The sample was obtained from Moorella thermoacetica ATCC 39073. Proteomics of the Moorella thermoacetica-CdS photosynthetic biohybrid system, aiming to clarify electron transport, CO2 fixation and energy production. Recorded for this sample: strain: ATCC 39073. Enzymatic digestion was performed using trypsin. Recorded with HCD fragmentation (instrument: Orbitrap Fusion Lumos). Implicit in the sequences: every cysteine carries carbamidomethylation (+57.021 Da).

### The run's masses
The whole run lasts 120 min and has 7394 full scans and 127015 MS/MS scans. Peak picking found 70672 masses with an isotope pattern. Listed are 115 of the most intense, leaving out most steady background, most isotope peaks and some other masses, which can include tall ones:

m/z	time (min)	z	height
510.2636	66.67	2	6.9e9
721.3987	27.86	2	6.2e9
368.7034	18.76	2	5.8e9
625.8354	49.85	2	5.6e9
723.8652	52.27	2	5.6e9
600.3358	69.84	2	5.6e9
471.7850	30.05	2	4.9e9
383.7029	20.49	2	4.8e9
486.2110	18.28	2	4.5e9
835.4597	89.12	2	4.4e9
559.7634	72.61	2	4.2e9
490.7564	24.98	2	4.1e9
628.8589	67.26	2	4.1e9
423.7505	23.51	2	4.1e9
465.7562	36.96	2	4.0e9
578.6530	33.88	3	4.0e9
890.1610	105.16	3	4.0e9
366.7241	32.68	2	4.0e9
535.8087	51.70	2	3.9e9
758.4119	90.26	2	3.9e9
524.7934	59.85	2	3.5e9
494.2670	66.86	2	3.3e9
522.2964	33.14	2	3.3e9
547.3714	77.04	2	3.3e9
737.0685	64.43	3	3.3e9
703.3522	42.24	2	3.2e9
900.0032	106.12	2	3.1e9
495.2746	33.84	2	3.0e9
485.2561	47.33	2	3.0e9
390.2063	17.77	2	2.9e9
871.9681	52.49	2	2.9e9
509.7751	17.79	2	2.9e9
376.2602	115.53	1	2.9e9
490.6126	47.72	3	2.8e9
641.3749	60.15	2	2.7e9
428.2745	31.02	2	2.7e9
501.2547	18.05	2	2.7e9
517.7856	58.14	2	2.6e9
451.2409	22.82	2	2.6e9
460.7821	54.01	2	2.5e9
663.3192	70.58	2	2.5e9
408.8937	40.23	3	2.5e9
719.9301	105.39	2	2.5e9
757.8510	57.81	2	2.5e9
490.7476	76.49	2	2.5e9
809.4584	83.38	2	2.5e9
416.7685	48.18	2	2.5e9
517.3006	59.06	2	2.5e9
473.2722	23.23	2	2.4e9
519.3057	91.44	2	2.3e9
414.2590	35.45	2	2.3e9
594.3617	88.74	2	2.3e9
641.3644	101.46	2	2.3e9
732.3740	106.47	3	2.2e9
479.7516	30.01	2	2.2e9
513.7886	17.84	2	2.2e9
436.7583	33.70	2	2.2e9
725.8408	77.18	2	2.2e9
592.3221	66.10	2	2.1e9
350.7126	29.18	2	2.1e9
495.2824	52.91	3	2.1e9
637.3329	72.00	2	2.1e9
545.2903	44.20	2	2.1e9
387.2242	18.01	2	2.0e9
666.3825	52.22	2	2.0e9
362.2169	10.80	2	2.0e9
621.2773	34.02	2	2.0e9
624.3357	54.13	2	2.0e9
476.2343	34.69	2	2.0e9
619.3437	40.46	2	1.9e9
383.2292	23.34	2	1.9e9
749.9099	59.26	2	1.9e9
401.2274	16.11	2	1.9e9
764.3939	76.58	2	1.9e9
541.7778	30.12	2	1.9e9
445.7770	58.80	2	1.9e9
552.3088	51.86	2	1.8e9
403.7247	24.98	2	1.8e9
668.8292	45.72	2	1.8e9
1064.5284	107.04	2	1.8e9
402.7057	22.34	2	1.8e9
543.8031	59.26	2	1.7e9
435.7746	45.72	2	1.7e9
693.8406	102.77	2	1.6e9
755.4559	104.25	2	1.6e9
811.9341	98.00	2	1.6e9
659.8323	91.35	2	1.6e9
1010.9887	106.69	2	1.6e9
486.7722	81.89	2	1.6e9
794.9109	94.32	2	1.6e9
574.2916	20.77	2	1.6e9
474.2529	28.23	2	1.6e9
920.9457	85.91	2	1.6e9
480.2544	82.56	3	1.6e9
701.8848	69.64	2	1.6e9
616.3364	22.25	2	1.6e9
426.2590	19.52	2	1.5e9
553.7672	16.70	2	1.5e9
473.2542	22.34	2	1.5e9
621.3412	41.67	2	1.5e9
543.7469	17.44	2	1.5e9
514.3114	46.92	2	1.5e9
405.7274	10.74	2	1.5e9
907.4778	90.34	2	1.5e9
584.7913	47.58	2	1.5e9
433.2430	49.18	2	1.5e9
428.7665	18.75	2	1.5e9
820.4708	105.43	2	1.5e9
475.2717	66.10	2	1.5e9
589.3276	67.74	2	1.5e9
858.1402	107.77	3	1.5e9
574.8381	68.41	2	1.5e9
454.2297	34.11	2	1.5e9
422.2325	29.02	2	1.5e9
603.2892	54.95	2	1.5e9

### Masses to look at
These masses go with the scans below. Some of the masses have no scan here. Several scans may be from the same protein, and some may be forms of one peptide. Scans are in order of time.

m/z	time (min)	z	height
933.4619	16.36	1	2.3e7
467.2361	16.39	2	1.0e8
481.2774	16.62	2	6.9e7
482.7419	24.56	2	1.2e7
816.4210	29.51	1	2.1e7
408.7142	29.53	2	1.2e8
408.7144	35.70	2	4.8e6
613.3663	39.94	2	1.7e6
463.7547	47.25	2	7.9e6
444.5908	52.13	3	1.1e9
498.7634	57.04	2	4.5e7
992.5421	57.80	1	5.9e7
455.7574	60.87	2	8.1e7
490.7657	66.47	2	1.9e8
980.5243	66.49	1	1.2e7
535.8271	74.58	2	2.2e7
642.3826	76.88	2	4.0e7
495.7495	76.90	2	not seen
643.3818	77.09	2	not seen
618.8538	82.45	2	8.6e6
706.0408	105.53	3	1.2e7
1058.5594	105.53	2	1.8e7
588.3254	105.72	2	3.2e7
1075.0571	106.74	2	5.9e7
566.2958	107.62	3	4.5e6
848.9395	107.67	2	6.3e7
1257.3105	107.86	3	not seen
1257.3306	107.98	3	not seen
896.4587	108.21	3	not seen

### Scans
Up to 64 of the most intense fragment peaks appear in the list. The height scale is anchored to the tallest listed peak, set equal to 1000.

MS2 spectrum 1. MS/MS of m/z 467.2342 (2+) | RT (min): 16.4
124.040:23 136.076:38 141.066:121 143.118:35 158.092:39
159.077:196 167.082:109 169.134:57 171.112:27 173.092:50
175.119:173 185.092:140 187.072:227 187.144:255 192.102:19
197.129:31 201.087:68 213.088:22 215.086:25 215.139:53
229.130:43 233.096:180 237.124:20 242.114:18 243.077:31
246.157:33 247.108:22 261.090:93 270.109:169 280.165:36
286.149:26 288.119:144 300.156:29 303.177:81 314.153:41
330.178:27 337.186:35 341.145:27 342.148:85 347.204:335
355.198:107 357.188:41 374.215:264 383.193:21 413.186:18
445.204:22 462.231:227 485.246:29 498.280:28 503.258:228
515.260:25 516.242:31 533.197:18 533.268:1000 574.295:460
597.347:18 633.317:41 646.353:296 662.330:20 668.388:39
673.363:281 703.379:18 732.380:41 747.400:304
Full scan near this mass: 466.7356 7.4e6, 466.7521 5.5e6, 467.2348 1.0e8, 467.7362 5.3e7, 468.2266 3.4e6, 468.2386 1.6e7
Peak labels:
ion	m/z
y1+ +R	175.119
y2+ +A	246.157
y3+ +T	347.204
y4+ +D	462.231
y5+ +A	533.268
y6+ +I	646.353
y7+ +T	747.400
b2+ +GE	187.072
b3+ +T	288.119
y1-NH3+	158.092
y2-NH3+	229.130
y3-NH3+	330.178
y4-NH3+	445.204
y5-H2O+	515.260
y5-NH3+	516.242
b3-H2O+	270.109
b4-H2O+	383.193
a2+	159.077
internal-TA	173.092
internal-TI-CO	187.144
internal-TI-H2O	197.129
internal-TI	215.139
internal-IAD	300.156
Leading candidate: GETIADTAR - 99%
Source protein: Ornithine carbamoyltransferase (Moth_2286, Q2RG66)
Further peaks fit a co-eluting peptide: EMVAEAGAR, 2+, precursor 467.23. Ions: b2+ 261.090, y3+ 303.177, y4+ 374.215, y5+ 503.258, y6+ 574.295, y7+ 673.363

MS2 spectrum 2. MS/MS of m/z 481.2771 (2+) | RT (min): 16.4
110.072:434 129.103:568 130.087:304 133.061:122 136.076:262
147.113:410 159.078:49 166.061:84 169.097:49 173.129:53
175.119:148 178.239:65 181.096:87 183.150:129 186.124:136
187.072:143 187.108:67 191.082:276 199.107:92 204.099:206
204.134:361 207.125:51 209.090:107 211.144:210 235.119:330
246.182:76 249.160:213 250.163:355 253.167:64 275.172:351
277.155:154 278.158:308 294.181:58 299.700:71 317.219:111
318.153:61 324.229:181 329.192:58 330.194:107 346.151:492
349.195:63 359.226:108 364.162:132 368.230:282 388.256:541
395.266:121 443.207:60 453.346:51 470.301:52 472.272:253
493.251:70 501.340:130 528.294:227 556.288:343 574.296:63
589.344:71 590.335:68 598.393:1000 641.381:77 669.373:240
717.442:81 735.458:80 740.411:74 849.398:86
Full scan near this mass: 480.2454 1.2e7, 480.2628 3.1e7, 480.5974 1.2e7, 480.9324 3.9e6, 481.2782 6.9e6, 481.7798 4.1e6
Peak labels:
ion	m/z
y1+ +K	147.113
y2+ +G	204.134
y3+ +A	275.172
y4+ +L	388.256
y5+ +L	501.340
y6+ +P	598.393
y6++	299.700
y7+ +H	735.458
y7++	368.230
b3+ +EPH	364.162
b5+ +PL	574.296
y1-H2O+	129.103
y1-NH3+	130.087
y2-H2O+	186.124
y2-NH3+	187.108
b2-H2O+	209.090
b3-H2O+	346.151
b4-H2O+	443.207
b5-H2O+	556.288
b6-H2O+	669.373
b7-H2O+	740.411
a2+	199.107
precursor-H2O++	472.272
internal-PL-CO	183.150
internal-PH-CO	207.125
internal-PL	211.144
internal-PH	235.119
internal-PLL	324.229
internal-PLLA	395.266
Imm-H	110.072
Leading candidate: EPHPLLAGK - 99%
Source protein: Ornithine carbamoyltransferase (Moth_2286, Q2RG66)

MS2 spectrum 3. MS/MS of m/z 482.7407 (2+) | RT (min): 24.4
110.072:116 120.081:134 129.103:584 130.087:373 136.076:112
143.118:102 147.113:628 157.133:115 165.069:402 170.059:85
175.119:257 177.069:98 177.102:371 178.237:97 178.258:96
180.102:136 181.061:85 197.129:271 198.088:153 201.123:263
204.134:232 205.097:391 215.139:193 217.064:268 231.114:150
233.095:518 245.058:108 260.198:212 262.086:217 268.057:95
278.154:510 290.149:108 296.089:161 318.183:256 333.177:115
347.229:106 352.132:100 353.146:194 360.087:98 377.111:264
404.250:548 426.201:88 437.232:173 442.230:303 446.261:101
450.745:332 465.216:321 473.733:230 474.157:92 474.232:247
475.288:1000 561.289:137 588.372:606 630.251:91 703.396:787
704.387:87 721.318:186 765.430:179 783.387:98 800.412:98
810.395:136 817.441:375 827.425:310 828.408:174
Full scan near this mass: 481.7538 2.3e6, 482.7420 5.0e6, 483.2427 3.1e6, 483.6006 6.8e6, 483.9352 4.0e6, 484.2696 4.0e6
Peak labels:
ion	m/z
y1+ +K	147.113
y2+ +L	260.198
y3+ +S	347.229
y4+ +G	404.250
y5+ +A	475.288
y6+ +L	588.372
y7+ +D	703.396
y8+ +N	817.441
b2+ +M(+15.99)N	262.086
b3+ +D	377.111
y1-H2O+	129.103
y1-NH3+	130.087
y8-NH3+	800.412
b2-CH4SO+	198.088
b2-NH3+	245.058
b3-NH3+	360.087
b4-CH4SO+	426.201
precursor-CH4SO++	450.745
precursor-H2O++	473.733
precursor-NH3++	474.232
Leading candidate: M(+15.99)NDLAGSLK - 99%
Source protein: Ornithine carbamoyltransferase (Moth_2286, Q2RG66)

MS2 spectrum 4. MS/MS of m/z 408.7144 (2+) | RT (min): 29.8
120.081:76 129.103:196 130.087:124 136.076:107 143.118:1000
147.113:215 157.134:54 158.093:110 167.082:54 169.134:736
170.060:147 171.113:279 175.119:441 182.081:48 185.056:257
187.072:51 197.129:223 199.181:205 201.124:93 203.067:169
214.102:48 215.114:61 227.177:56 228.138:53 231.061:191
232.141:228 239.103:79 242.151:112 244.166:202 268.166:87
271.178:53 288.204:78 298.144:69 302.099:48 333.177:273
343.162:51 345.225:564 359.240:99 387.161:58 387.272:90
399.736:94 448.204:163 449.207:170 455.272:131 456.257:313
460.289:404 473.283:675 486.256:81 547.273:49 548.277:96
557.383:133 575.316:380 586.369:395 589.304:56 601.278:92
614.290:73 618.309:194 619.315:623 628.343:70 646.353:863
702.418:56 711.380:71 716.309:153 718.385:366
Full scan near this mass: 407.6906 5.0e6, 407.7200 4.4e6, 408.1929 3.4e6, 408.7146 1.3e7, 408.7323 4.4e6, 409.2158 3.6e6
Peak labels:
ion	m/z
y1+ +R	175.119
y2+ +G	232.141
y3+ +L	345.225
y4+ +Q	473.283
y5+ +L	586.369
b2+ +DD	231.061
y1-NH3+	158.093
y2-NH3+	215.114
y4-H2O+	455.272
y4-NH3+	456.257
a2+	203.067
Leading candidate: DDLQLGR - 99%
Source protein: Ornithine carbamoyltransferase (Moth_2286, Q2RG66)

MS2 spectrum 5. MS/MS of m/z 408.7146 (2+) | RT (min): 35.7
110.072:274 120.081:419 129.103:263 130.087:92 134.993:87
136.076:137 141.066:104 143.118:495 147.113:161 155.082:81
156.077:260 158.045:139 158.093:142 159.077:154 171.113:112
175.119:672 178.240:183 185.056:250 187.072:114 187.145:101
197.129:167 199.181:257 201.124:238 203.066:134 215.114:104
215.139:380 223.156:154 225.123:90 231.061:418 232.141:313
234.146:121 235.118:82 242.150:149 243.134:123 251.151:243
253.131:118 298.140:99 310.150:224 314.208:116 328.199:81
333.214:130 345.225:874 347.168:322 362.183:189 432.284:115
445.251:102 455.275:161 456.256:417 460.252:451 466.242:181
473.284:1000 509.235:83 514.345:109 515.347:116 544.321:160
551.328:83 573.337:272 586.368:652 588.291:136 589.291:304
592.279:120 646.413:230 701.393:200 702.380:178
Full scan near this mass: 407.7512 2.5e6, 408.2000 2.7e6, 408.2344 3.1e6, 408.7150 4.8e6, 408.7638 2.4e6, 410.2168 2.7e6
The same precursor as scan 4, but 6 min later. The peaks in common include that scan's b2+, y1+, y2+, y3+, y4+ and y5+.
Peak labels:
ion	m/z
y1+ +R	175.119
y2+ +G	232.141
y3+ +L	345.225
y4+ +Q	473.284
y5+ +L	586.368
y6+ +D	701.393
b2+ +DD	231.061
y1-NH3+	158.093
y2-NH3+	215.114
y3-NH3+	328.199
y4-H2O+	455.275
y4-NH3+	456.256
a2+	203.066
Leading candidate: DDLQLGR - 99%
Source protein: Ornithine carbamoyltransferase (Moth_2286, Q2RG66)

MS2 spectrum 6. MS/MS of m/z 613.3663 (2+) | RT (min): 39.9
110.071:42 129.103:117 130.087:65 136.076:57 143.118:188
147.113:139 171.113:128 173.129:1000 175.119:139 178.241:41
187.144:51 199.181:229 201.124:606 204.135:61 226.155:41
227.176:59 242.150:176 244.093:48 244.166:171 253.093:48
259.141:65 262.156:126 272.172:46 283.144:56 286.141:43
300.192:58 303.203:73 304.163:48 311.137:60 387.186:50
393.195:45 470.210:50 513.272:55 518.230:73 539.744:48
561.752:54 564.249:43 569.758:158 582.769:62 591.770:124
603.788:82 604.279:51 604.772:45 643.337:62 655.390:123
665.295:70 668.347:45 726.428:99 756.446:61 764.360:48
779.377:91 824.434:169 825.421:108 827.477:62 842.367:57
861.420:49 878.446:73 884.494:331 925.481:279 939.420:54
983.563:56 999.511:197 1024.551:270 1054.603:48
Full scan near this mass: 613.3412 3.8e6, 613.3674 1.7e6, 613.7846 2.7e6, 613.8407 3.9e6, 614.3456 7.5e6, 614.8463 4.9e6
Peak labels:
ion	m/z
y1+ +R	175.119
y2+ +P	272.172
y6+	655.390
y7+ +A	726.428
y8+ +T	827.477
y9+ +G	884.494
y10+ +V	983.563
y11+ +A	1054.603
b2+ +AV	171.113
b3+ +A	242.150
a2+	143.118
Leading candidate: AVAVGTAGLVNPR picked at isotope +1 - 90%
Source protein: Dihydroorotate dehydrogenase (pyrD, Q2RGM0)

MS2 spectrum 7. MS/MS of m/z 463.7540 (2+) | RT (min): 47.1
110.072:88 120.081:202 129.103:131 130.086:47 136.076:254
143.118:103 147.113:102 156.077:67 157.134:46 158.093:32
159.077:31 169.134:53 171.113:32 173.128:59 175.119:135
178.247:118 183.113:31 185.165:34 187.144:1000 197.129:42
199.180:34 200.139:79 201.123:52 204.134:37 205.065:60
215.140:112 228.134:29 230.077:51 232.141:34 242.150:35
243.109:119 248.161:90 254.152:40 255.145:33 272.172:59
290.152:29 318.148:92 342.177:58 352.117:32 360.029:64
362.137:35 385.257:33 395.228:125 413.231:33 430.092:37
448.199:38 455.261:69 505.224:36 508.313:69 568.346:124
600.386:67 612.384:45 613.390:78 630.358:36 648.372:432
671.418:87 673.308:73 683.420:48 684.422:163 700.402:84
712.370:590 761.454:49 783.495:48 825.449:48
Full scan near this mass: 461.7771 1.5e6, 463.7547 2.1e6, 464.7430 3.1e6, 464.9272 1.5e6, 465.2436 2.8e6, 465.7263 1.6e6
Peak labels:
ion	m/z
y1+ +K	147.113
y2+ +T	248.161
y3+ +F	395.228
y4+ +I	508.313
y6+ +GM(+15.99)	712.370
y7+ +L	825.449
y7++	413.231
b2+ +TL	215.140
y1-H2O+	129.103
y1-NH3+	130.086
y6-CH4SO+	648.372
y7-CH4SO+	761.454
b2-H2O+	197.129
b3-H2O+	254.152
a2+	187.144
internal-LG-CO	143.118
internal-LG	171.113
internal-GM(+15.99)	205.065
internal-LGM(+15.99)	318.148
Imm-F	120.081
Leading candidate: TLGM(+15.99)IFTK - 99%
Source protein: Ornithine carbamoyltransferase (Moth_2286, Q2RG66)

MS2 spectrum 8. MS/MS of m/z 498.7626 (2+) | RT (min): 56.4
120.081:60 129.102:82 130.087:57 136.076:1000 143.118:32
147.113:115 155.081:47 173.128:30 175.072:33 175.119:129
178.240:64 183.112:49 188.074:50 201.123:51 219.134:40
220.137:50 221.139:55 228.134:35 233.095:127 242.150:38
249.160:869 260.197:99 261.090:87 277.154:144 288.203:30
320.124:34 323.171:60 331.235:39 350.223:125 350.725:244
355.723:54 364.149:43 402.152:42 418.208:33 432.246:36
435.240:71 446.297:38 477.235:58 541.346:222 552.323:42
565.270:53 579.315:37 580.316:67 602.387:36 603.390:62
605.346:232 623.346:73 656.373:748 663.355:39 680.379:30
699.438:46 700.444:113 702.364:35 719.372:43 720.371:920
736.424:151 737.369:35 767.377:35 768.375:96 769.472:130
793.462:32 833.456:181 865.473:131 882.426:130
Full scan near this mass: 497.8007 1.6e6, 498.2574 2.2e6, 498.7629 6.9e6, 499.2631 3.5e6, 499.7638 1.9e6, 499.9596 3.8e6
Peak labels:
ion	m/z
y1+ +R	175.119
y2+ +I	288.203
y3+ +M(+15.99)	435.240
y5+ +GI	605.346
y6+ +D	720.371
y7+ +L	833.456
b2+ +YL	277.154
y3-NH3+	418.208
y5-CH4SO+	541.346
y6-CH4SO+	656.373
y6-H2O+	702.364
a2+	249.160
Imm-Y	136.076
Leading candidate: YLDGIM(+15.99)IR - 99%
Source protein: Ornithine carbamoyltransferase (Moth_2286, Q2RG66)

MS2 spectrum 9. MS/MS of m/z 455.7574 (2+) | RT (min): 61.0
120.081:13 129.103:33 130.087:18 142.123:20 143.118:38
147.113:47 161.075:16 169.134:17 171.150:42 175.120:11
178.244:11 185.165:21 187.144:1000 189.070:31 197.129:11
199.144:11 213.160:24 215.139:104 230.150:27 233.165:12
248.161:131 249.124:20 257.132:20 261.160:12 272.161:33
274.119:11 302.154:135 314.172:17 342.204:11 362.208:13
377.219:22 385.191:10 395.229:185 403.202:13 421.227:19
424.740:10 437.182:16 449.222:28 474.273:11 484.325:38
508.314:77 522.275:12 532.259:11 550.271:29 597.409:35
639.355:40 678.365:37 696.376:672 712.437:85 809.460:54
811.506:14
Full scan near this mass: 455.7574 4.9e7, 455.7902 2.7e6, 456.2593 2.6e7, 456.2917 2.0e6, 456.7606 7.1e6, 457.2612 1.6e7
Against scan 7, this peptide measures about 15.99 Da lighter. Recurring here: that scan's b2+, y1+, y2+, y3+ and y4+. Moved by the same mass: scan 7's y6+ to 696.376, y7+ to 809.460.
Peak labels:
ion	m/z
y1+ +K	147.113
y2+ +T	248.161
y3+ +F	395.229
y4+ +I	508.314
y5+ +M	639.355
y6+ +G	696.376
y7+ +L	809.460
b2+ +TL	215.139
b3+ +G	272.161
b4+ +M	403.202
y1-H2O+	129.103
y1-NH3+	130.087
y2-H2O+	230.150
y3-H2O+	377.219
y6-H2O+	678.365
b2-H2O+	197.129
b4-H2O+	385.191
a2+	187.144
internal-GM-CO	161.075
internal-GM	189.070
internal-IF-CO	233.165
internal-FT	249.124
internal-IF	261.160
internal-LGM	302.154
internal-IFT	362.208
internal-GMIF	449.222
Imm-F	120.081
Leading candidate: TLGMIFTK - 99%
Source protein: Ornithine carbamoyltransferase (Moth_2286, Q2RG66)

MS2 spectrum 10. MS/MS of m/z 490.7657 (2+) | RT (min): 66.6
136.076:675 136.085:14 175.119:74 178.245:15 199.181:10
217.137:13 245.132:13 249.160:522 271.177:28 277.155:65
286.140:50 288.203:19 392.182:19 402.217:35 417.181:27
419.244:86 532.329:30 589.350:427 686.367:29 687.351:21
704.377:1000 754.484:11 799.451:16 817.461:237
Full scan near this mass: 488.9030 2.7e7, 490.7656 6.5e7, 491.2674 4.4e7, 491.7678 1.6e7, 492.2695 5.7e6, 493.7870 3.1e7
Against scan 8, the neutral mass is about 15.99 Da lighter. Recurring here: scan 8's b2+, y1+ and y2+. Moved by the same mass: that scan's y3+ to 419.244, y5+ to 589.350, y6+ to 704.377, y7+ to 817.461.
Peak labels:
ion	m/z
y1+ +R	175.119
y2+ +I	288.203
y3+ +M	419.244
y4+ +I	532.329
y5+ +G	589.350
y6+ +D	704.377
y7+ +L	817.461
b2+ +YL	277.155
b3+ +D	392.182
y2-NH3+	271.177
y3-NH3+	402.217
y6-H2O+	686.367
y6-NH3+	687.351
y7-H2O+	799.451
a2+	249.160
internal-IM-CO	217.137
internal-IM	245.132
internal-LDG	286.140
internal-DGIM	417.181
Imm-Y	136.076
Leading candidate: YLDGIMIR - 99%
Source protein: Ornithine carbamoyltransferase (Moth_2286, Q2RG66)

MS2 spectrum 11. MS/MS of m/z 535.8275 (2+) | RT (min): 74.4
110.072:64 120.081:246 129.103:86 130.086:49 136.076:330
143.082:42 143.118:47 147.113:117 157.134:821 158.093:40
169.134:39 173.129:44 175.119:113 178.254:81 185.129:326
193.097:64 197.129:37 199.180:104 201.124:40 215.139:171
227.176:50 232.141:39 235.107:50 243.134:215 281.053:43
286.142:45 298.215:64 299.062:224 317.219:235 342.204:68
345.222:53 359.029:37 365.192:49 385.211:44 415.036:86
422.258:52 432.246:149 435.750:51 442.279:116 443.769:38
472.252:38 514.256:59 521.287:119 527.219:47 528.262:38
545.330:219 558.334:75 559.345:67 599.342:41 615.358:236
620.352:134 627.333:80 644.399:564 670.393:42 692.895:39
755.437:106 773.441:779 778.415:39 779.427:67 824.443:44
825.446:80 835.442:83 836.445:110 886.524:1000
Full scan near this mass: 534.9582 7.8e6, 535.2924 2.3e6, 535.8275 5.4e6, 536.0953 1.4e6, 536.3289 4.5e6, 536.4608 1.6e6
Peak labels:
ion	m/z
y1+ +K	147.113
y3+ +GI	317.219
y4+ +D	432.246
y5+ +I	545.330
y6+ +V	644.399
y7+ +E	773.441
y8+ +I	886.524
y8++	443.769
b2+ +AI	185.129
b3+ +I	298.215
y1-H2O+	129.103
y1-NH3+	130.086
y7-H2O+	755.437
a2+	157.134
internal-II-CO	199.180
internal-IE-CO	215.139
internal-II	227.176
internal-IE	243.134
internal-IDG	286.142
internal-IEV	342.204
internal-VIDG	385.211
Leading candidate: AIIEVIDGIK - 99%
Source protein: Dihydroorotate dehydrogenase (pyrD, Q2RGM0)
Further peaks fit a co-eluting peptide: HGGIVGVFGYGGGVIGR, 3+, precursor 534.62. Ions: y1+ 175.119, y2+ 232.141, y3+ 345.222, b4+ 365.192, b6+ 521.287, y6+ 558.334, y7+ 615.358, b7+ 620.352, b9+ 824.443, y9+ 835.442

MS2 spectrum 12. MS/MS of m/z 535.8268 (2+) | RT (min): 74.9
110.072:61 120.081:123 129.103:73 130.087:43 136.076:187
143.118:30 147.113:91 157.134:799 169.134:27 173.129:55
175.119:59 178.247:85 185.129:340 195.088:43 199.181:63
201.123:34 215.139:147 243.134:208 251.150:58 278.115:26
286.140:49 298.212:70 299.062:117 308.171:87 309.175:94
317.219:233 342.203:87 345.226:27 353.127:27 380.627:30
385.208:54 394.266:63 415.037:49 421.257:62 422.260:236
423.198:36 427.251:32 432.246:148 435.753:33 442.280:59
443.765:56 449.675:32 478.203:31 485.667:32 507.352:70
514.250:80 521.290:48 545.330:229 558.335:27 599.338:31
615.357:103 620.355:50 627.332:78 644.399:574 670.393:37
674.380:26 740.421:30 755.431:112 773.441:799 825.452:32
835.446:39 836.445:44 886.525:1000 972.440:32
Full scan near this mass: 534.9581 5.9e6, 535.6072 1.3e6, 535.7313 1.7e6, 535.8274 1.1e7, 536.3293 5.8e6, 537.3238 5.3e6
The same precursor as scan 11. The peaks in common include that scan's y1+, y3+, y4+, y5+, y6+, y7+, y8+ and y8++.
Peak labels:
ion	m/z
y1+ +K	147.113
y3+ +GI	317.219
y4+ +D	432.246
y5+ +I	545.330
y6+ +V	644.399
y7+ +E	773.441
y8+ +I	886.525
y8++	443.765
b2+ +AI	185.129
b3+ +I	298.212
b4+ +E	427.251
y1-H2O+	129.103
y1-NH3+	130.087
y7-H2O+	755.431
a2+	157.134
internal-IE-CO	215.139
internal-IE	243.134
internal-IDG	286.140
internal-IEV	342.203
internal-VIDG	385.208
Leading candidate: AIIEVIDGIK - 99%
Source protein: Dihydroorotate dehydrogenase (pyrD, Q2RGM0)
Further peaks fit a co-eluting peptide: HGGIVGVFGYGGGVIGR, 3+, precursor 534.62. Ions: y1+ 175.119, b2+ 195.088, y3+ 345.226, y6+ 558.335, y7+ 615.357, b7+ 620.355, y9+ 835.446

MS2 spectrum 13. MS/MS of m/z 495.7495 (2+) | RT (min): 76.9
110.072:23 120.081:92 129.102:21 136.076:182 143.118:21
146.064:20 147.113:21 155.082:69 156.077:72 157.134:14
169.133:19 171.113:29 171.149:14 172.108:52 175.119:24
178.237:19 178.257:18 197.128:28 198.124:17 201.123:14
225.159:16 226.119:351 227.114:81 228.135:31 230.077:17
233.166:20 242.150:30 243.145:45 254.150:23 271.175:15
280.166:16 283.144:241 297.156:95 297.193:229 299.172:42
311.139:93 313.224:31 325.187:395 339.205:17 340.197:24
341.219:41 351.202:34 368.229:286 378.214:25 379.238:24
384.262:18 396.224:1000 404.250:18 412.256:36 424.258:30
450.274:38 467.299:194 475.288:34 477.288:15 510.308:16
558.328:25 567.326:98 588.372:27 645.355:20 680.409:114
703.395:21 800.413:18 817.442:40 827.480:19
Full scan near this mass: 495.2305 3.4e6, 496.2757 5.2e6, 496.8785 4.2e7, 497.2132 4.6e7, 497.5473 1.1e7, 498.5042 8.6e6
Relative to scan 3, the neutral mass is about 26.02 Da heavier. Recurring here: scan 3's y1+, y4+, y5+, y6+, y7+ and y8+.
Peak labels:
ion	m/z
y1+ +K	147.113
y4+ +GSL	404.250
y5+ +A	475.288
y6+ +L	588.372
y7+ +D	703.395
y8+ +N	817.442
y1-H2O+	129.102
y8-NH3+	800.413
a1+	146.064
Leading candidate: (+42.01)-MNDLAGSLK - 90%
Source protein: Ornithine carbamoyltransferase (Moth_2286, Q2RG66)

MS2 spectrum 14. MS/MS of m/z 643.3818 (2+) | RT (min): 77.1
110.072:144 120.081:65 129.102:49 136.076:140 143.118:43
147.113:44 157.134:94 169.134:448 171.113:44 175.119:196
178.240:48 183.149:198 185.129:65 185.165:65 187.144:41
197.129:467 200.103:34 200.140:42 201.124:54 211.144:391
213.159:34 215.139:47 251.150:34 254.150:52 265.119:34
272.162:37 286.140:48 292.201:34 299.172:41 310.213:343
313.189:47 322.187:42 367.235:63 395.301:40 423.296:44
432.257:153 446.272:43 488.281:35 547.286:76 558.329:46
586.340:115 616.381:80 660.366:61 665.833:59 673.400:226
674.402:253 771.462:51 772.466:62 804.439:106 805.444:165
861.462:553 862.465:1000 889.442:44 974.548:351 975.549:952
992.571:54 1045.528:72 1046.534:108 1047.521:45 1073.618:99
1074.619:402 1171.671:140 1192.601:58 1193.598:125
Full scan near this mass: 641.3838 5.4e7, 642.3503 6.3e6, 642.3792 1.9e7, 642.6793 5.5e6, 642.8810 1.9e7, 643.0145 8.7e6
Peak labels:
ion	m/z
y1+ +R	175.119
y4+ +VTA	446.272
y6+ +GI	616.381
y7+ +G	673.400
y8+ +M	804.439
y9+ +G	861.462
y10+ +I	974.548
y11+ +V	1073.618
b2+ +IP	211.144
b3+ +V	310.213
b4+ +I	423.296
b3-H2O+	292.201
a2+	183.149
a4+	395.301
internal-VTA-H2O	254.150
internal-VTA	272.162
internal-PVIG	367.235
y7+ 13C	674.402
y8+ 13C	805.444
y9+ 13C	862.465
y10+ 13C	975.549
y11+ 13C	1074.619
Leading candidate: IPVIGMGGIVTAR picked at isotope +2 - 99%
Source protein: Dihydroorotate dehydrogenase (pyrD, Q2RGM0)

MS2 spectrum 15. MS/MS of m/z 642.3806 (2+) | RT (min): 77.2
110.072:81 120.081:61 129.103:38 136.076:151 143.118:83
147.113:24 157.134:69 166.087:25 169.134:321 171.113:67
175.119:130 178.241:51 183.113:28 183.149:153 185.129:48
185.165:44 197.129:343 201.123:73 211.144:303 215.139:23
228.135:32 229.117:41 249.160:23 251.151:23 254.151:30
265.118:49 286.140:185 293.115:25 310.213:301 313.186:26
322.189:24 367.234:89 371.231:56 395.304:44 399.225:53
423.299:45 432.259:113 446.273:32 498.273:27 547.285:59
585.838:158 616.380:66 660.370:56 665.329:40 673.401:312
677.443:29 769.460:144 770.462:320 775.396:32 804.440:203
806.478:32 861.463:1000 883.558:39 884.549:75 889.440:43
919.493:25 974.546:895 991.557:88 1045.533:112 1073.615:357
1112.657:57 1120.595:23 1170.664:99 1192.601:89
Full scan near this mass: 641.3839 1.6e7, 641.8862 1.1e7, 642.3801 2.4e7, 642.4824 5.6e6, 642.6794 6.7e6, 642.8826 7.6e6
Peak labels:
ion	m/z
y1+ +R	175.119
y4+ +VTA	446.273
y6+ +GI	616.380
y7+ +G	673.401
y8+ +M	804.440
y9+ +G	861.463
y10+ +I	974.546
y11+ +V	1073.615
y12+ +P	1170.664
y12++	585.838
b2+ +IP	211.144
b3+ +V	310.213
b4+ +I	423.299
a2+	183.149
a4+	395.304
internal-IG-CO	143.118
internal-PV-CO	169.134
internal-IG	171.113
internal-VT-H2O	183.113
internal-PV	197.129
internal-VT	201.123
internal-GGI	228.135
internal-PVIG	367.234
internal-GIVT	371.231
internal-PVIGM	498.273
Leading candidate: IPVIGMGGIVTAR - 99%
Source protein: Dihydroorotate dehydrogenase (pyrD, Q2RGM0)
Further peaks fit a co-eluting peptide: LAQVALHFGVNDLDGTVR, 3+, precursor 642.34. Ions: b2+ 185.129, b3+ 313.186, y4+ 432.259, y5+ 547.285, y6+ 660.370, y7+ 775.396, y8+ 889.440, y10+ 1045.533, y11+ 1192.601

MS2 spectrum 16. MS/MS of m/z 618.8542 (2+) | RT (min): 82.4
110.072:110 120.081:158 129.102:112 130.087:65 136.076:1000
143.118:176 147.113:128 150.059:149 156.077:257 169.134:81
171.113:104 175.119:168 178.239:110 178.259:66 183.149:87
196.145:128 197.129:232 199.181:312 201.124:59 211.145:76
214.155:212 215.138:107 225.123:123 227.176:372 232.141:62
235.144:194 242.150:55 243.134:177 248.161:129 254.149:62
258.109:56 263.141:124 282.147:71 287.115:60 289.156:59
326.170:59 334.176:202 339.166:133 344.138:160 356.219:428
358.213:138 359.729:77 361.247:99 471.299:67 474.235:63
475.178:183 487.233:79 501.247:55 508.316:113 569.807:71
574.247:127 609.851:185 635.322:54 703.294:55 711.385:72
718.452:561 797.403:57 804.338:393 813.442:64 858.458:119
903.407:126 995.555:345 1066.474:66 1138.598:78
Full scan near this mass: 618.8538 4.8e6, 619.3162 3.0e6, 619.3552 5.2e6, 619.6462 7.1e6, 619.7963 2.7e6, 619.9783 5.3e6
Peak labels:
ion	m/z
y1+ +K	147.113
y2+ +T	248.161
y3+ +L	361.247
y4+ +F	508.316
y6+ +PL	718.452
y6++	359.729
y9+ +GGY	995.555
b2+ +QL	242.150
y1-H2O+	129.102
y1-NH3+	130.087
b2-NH3+	225.123
b3-NH3+	282.147
b4-NH3+	339.166
b5-H2O+	501.247
b7-H2O+	711.385
b8-H2O+	858.458
a2+	214.155
precursor-H2O++	609.851
internal-PLF	358.213
internal-PLFL	471.299
Imm-F	120.081
Imm-Y	136.076
Leading candidate: QLGGYPLFLTK - 99%
Source protein: Ornithine carbamoyltransferase (Moth_2286, Q2RG66)

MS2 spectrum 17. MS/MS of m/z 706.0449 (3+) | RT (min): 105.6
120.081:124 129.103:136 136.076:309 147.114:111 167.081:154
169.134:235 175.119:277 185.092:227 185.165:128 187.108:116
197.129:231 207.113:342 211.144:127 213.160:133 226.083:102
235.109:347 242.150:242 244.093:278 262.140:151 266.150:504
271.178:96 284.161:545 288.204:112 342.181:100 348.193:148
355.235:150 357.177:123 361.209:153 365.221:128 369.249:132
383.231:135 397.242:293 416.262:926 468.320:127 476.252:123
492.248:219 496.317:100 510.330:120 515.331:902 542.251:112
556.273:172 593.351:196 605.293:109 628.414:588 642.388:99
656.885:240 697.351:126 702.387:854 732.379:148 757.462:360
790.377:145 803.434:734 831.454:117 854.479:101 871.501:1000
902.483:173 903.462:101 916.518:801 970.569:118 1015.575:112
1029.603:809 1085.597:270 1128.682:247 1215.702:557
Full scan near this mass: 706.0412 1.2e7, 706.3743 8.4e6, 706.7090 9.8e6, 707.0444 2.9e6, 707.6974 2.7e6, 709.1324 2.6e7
Peak labels:
ion	m/z
y1+ +R	175.119
y2+ +L	288.204
y4+ +GA	416.262
y5+ +V	515.331
y6+ +L	628.414
y7+ +E	757.462
y8+ +N	871.501
y9+ +V	970.569
y10+ +D	1085.597
b2+ +AY	235.109
b3+ +L	348.193
b4+ +Q	476.252
b5+ +E	605.293
b7+ +QG	790.377
b8+ +L	903.462
y2-NH3+	271.178
y8-NH3+	854.479
a2+	207.113
internal-GAL	242.150
internal-LQD	357.177
Imm-Y	136.076
Leading candidate: AYLQEQGLQDVNELVGALR - 90%
Source protein: Dihydroorotate dehydrogenase (pyrD, Q2RGM0)

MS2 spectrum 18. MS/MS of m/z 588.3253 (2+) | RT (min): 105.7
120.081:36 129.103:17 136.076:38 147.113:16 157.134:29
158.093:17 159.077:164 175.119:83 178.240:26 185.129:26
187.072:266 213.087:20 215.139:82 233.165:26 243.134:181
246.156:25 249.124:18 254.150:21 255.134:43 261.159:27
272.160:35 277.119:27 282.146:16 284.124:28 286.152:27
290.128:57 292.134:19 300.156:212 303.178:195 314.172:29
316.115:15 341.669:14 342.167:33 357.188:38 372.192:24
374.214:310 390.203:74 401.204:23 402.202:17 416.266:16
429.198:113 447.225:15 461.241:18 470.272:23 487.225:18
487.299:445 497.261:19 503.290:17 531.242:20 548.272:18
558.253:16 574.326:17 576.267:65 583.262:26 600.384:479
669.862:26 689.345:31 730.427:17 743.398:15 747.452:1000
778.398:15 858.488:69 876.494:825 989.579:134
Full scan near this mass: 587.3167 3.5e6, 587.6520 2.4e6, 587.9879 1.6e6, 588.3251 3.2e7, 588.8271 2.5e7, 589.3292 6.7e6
Peak labels:
ion	m/z
y1+ +R	175.119
y2+ +A	246.156
y3+ +G	303.178
y4+ +A	374.214
y5+ +L	487.299
y6+ +L	600.384
y7+ +F	747.452
y8+ +E	876.494
y9+ +L	989.579
b2+ +DA	187.072
b3+ +L	300.156
b4+ +E	429.198
b5+ +F	576.267
b6+ +L	689.345
y1-NH3+	158.093
y3-NH3+	286.152
y4-NH3+	357.188
y5-NH3+	470.272
y7-NH3+	730.427
y8-H2O+	858.488
b3-H2O+	282.146
b5-H2O+	558.253
a2+	159.077
a3+	272.160
a4+	401.204
a5+	548.272
internal-AL-CO	157.134
internal-AL	185.129
internal-LE-CO	215.139
internal-FL-CO	233.165
internal-LE	243.134
internal-EF-CO	249.124
internal-FL	261.159
internal-EF	277.119
internal-ALE	314.172
internal-LEF-H2O	372.192
internal-LEF	390.203
internal-ALEF	461.241
internal-LEFL	503.290
Imm-F	120.081
Leading candidate: DALEFLLAGAR - 99%
Source protein: Dihydroorotate dehydrogenase (pyrD, Q2RGM0)

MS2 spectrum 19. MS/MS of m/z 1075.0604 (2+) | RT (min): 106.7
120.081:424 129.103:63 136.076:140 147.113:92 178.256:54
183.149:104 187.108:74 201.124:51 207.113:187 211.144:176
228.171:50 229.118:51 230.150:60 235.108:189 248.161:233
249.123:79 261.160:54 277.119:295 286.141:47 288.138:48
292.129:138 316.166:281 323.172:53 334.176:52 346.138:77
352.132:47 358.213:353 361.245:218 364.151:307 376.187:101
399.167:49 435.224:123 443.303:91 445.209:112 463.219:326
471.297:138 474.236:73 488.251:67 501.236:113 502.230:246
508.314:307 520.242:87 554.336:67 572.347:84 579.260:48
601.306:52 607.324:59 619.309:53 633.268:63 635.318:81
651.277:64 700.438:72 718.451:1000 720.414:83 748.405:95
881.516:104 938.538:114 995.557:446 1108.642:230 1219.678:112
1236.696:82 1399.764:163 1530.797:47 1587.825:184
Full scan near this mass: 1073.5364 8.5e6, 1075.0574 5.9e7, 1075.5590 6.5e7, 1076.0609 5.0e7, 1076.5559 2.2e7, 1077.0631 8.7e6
Against scan 16, this peptide measures about 912.41 Da heavier. The peaks in common include that scan's y1+, y2+, y3+, y4+, y6+ and y9+.
Peak labels:
ion	m/z
y1+ +K	147.113
y2+ +T	248.161
y3+ +L	361.245
y4+ +F	508.314
y6+ +PL	718.451
y7+ +Y	881.516
y8+ +G	938.538
y9+ +G	995.557
y10+ +L	1108.642
y11+ +Q	1236.696
y12+ +Y	1399.764
y13+ +M	1530.797
y14+ +G	1587.825
b2+ +VS	187.108
b3+ +F	334.176
b4+ +E	463.219
b6+ +VG	619.309
y1-H2O+	129.103
y2-H2O+	230.150
y6-H2O+	700.438
y11-NH3+	1219.678
b3-H2O+	316.166
b4-H2O+	445.209
a4+	435.224
internal-PL-CO	183.149
internal-EV-CO	201.124
internal-SF-CO	207.113
internal-PL	211.144
internal-EV	229.118
internal-SF	235.108
internal-FE-CO	249.123
internal-LF	261.160
internal-FE	277.119
internal-EVG	286.141
internal-VGM	288.138
internal-YQ	292.129
internal-SFE-H2O	346.138
internal-GMY	352.132
internal-PLF	358.213
internal-SFE	364.151
internal-FEV	376.187
internal-PLFL	471.297
internal-PLFLT	572.347
Imm-F	120.081
Imm-Y	136.076
Leading candidate: VSFEVGMYQLGGYPLFLTK - 99%
Source protein: Ornithine carbamoyltransferase (Moth_2286, Q2RG66)

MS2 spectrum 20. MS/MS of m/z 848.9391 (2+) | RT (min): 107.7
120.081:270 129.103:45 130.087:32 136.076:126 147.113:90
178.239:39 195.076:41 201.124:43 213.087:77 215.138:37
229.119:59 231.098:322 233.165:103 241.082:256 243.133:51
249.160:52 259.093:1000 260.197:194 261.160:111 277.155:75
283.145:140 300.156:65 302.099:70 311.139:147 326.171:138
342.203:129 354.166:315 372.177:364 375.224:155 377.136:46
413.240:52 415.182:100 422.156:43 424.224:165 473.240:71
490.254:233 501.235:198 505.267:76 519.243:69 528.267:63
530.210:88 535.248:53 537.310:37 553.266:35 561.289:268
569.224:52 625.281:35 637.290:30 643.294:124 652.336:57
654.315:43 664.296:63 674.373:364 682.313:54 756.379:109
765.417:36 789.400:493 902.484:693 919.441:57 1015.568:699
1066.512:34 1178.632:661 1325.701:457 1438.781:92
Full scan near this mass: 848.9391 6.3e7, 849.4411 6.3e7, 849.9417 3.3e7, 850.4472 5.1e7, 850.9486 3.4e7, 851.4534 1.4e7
Peak labels:
ion	m/z
y1+ +K	147.113
y2+ +L	260.197
y3+ +D	375.224
y4+ +D	490.254
y5+ +A	561.289
y6+ +L	674.373
y7+ +D	789.400
y8+ +L	902.484
y9+ +L	1015.568
y10+ +Y	1178.632
y11+ +F	1325.701
y12+ +I	1438.781
b2+ +EE	259.093
b3+ +I	372.177
b4+ +F	519.243
b5+ +Y	682.313
y1-H2O+	129.103
y1-NH3+	130.087
b2-H2O+	241.082
b3-H2O+	354.166
b4-H2O+	501.235
b5-H2O+	664.296
a2+	231.098
a5+	654.315
internal-LD-CO	201.124
internal-EI-CO	215.138
internal-LD	229.119
internal-IF-CO	233.165
internal-EI	243.133
internal-YL-CO	249.160
internal-IF	261.160
internal-YL	277.155
internal-FY-CO	283.145
internal-DLA	300.156
internal-ADD	302.099
internal-FY	311.139
internal-LLD	342.203
internal-LDLA	413.240
internal-DLAD	415.182
internal-IFY	424.224
internal-YLLD	505.267
internal-IFYL	537.310
internal-EIFY	553.266
Imm-F	120.081
Imm-Y	136.076
Leading candidate: EEIFYLLDLADDLK - 99%
Source protein: Ornithine carbamoyltransferase (Moth_2286, Q2RG66)

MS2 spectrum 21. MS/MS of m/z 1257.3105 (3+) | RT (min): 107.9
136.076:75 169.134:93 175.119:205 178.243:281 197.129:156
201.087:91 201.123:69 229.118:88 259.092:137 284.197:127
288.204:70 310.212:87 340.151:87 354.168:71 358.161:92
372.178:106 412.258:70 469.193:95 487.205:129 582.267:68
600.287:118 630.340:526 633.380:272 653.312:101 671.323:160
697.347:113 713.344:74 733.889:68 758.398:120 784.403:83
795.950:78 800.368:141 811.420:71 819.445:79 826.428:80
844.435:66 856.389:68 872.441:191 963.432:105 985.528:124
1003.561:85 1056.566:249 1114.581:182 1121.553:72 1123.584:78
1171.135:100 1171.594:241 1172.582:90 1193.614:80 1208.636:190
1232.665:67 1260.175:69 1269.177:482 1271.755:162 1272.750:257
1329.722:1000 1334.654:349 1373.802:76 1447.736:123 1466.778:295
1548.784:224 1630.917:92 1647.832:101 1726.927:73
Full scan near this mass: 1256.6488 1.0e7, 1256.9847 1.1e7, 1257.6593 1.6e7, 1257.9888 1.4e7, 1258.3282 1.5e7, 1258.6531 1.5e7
Peak labels:
ion	m/z
y1+ +R	175.119
y2+ +I	288.204
y5+ +IMT	633.380
y7+ +AD	819.445
y9+ +AL	1003.561
y11+ +TQ	1232.665
y12+ +P	1329.722
y13+ +H	1466.778
y13++	733.889
y15+ +FL	1726.927
b2+ +EV	229.118
b3+ +E	358.161
b4+ +E	487.205
b5+ +L	600.287
b6+ +A	671.323
b7+ +E	800.368
b8+ +Y	963.432
y10-NH3+	1114.581
y23-NH3++	1260.175
b3-H2O+	340.151
b4-H2O+	469.193
b6-H2O+	653.312
a2+	201.123
internal-IPV	310.212
internal-EEL-H2O	354.168
internal-EEL	372.178
Imm-Y	136.076
Leading candidate: EVEELAEYASIPVINGLTDFLHPTQALADIMTIR - 90%
Source protein: Ornithine carbamoyltransferase (Moth_2286, Q2RG66)

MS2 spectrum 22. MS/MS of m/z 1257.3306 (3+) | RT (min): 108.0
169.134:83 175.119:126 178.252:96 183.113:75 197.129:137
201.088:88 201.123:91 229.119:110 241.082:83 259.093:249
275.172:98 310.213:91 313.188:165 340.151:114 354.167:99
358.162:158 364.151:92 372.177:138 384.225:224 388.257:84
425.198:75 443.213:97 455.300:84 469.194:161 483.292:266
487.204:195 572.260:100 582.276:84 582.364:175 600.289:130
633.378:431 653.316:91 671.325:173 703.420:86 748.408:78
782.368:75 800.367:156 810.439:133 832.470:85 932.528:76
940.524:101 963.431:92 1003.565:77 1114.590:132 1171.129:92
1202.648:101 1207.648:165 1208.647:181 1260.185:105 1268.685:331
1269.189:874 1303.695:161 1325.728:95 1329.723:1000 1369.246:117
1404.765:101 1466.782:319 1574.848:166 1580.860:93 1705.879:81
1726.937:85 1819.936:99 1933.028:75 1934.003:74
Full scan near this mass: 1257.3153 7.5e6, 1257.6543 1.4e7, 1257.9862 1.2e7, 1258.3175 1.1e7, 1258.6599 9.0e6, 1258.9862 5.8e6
The same precursor as scan 21 and at about the same time. Shared peaks include scan 21's b7+, b8+, y1+, y5+, y9+, y12+, y13+ and y15+.
Peak labels:
ion	m/z
y1+ +R	175.119
y5+	633.378
y6+ +D	748.408
y8+ +LA	932.528
y9+ +A	1003.565
y12+ +PTQ	1329.723
y13+ +H	1466.782
y15+ +FL	1726.937
y23++	1268.685
b2+ +EV	229.119
b3+ +E	358.162
b4+ +E	487.204
b5+ +L	600.289
b6+ +A	671.325
b7+ +E	800.367
b8+ +Y	963.431
y10-NH3+	1114.590
b3-H2O+	340.151
b4-H2O+	469.194
b5-H2O+	582.276
b6-H2O+	653.316
a2+	201.123
internal-PV-CO	169.134
internal-PV	197.129
internal-AE	201.088
internal-EE-H2O	241.082
internal-EE	259.093
internal-IPV	310.213
internal-QAL	313.188
internal-EEL-H2O	354.167
internal-AEY	364.151
internal-EEL	372.177
internal-VING	384.225
internal-EELA	443.213
y23++ 13C	1269.189
Leading candidate: EVEELAEYASIPVINGLTDFLHPTQALADIMTIR - 90%
Source protein: Ornithine carbamoyltransferase (Moth_2286, Q2RG66)

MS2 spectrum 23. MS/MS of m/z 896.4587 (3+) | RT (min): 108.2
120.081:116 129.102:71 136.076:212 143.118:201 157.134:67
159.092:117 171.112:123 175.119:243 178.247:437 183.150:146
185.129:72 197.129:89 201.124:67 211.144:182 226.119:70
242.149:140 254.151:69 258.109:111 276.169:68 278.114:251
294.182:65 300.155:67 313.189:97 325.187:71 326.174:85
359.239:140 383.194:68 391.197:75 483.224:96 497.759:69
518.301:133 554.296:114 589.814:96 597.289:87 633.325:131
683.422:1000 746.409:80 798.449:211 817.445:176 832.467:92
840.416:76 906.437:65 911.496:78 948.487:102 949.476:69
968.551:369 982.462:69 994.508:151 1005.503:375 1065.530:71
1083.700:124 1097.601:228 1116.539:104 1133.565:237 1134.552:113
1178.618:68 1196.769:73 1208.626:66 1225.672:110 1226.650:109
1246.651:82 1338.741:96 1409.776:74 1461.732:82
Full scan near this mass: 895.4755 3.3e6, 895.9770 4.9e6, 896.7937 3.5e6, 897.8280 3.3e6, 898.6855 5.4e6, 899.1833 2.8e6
Peak labels:
ion	m/z
y1+ +R	175.119
y2+ +T	276.169
y4+ +LE	518.301
y5+ +D	633.325
y6+ +I	746.409
y7+ +A	817.445
y8+ +M	948.487
y9+ +G	1005.503
y10+ +Q	1133.565
y11+ +L	1246.651
y13+ +NT	1461.732
b2+ +AV	171.112
b3+ +E	300.155
b13+	1226.650
y10-NH3+	1116.539
b11-H2O+	982.462
b13-H2O+	1208.626
a2+	143.118
internal-ADA	258.109
Leading candidate: AVEDAGADALSLINTLQGMAIDLETR - 99%
Source protein: Dihydroorotate dehydrogenase (pyrD, Q2RGM0)

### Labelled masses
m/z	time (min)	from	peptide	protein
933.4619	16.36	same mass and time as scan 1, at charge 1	GETIADTAR	Ornithine carbamoyltransferase (Q2RG66)
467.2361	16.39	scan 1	GETIADTAR	Ornithine carbamoyltransferase (Q2RG66)
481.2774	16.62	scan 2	EPHPLLAGK	Ornithine carbamoyltransferase (Q2RG66)
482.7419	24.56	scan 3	M(+15.99)NDLAGSLK	Ornithine carbamoyltransferase (Q2RG66)
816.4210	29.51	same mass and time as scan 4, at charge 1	DDLQLGR	Ornithine carbamoyltransferase (Q2RG66)
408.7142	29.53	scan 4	DDLQLGR	Ornithine carbamoyltransferase (Q2RG66)
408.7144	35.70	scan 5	DDLQLGR	Ornithine carbamoyltransferase (Q2RG66)
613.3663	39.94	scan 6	AVAVGTAGLVNPR picked at isotope +1	pyrD
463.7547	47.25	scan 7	TLGM(+15.99)IFTK	Ornithine carbamoyltransferase (Q2RG66)
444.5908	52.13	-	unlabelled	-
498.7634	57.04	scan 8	YLDGIM(+15.99)IR	Ornithine carbamoyltransferase (Q2RG66)
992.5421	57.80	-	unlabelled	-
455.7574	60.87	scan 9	TLGMIFTK	Ornithine carbamoyltransferase (Q2RG66)
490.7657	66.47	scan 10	YLDGIMIR	Ornithine carbamoyltransferase (Q2RG66)
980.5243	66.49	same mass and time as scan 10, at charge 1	YLDGIMIR	Ornithine carbamoyltransferase (Q2RG66)
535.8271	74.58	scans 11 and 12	AIIEVIDGIK	pyrD
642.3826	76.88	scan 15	IPVIGMGGIVTAR	pyrD
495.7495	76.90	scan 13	(+42.01)-MNDLAGSLK	Ornithine carbamoyltransferase (Q2RG66)
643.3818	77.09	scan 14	IPVIGMGGIVTAR picked at isotope +2	pyrD
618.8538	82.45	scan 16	QLGGYPLFLTK	Ornithine carbamoyltransferase (Q2RG66)
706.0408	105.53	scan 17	AYLQEQGLQDVNELVGALR	pyrD
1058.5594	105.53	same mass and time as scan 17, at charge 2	AYLQEQGLQDVNELVGALR	pyrD
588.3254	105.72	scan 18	DALEFLLAGAR	pyrD
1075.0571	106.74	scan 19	VSFEVGMYQLGGYPLFLTK	Ornithine carbamoyltransferase (Q2RG66)
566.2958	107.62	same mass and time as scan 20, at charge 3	EEIFYLLDLADDLK	Ornithine carbamoyltransferase (Q2RG66)
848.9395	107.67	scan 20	EEIFYLLDLADDLK	Ornithine carbamoyltransferase (Q2RG66)
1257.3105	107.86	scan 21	EVEELAEYASIPVINGLTDFLHPTQALADIMTIR	Ornithine carbamoyltransferase (Q2RG66)
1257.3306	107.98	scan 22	EVEELAEYASIPVINGLTDFLHPTQALADIMTIR	Ornithine carbamoyltransferase (Q2RG66)
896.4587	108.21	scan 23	AVEDAGADALSLINTLQGMAIDLETR	pyrD

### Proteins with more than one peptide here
- Scans 1, 2, 3, 4, 5, 7, 8, 9, 10, 13, 16, 19, 20, 21 and 22: 10 peptides of Ornithine carbamoyltransferase (Moth_2286, Q2RG66). These scans cover residues 1-9, 22-35, 42-58, 65-99, 104-111 and 117-150 of its 314 residues.
- Scans 6, 11, 12, 14, 15, 17, 18 and 23: 6 peptides of Dihydroorotate dehydrogenase (pyrD, Q2RGM0). These scans cover residues 228-253 and 286-351 of its 352 residues.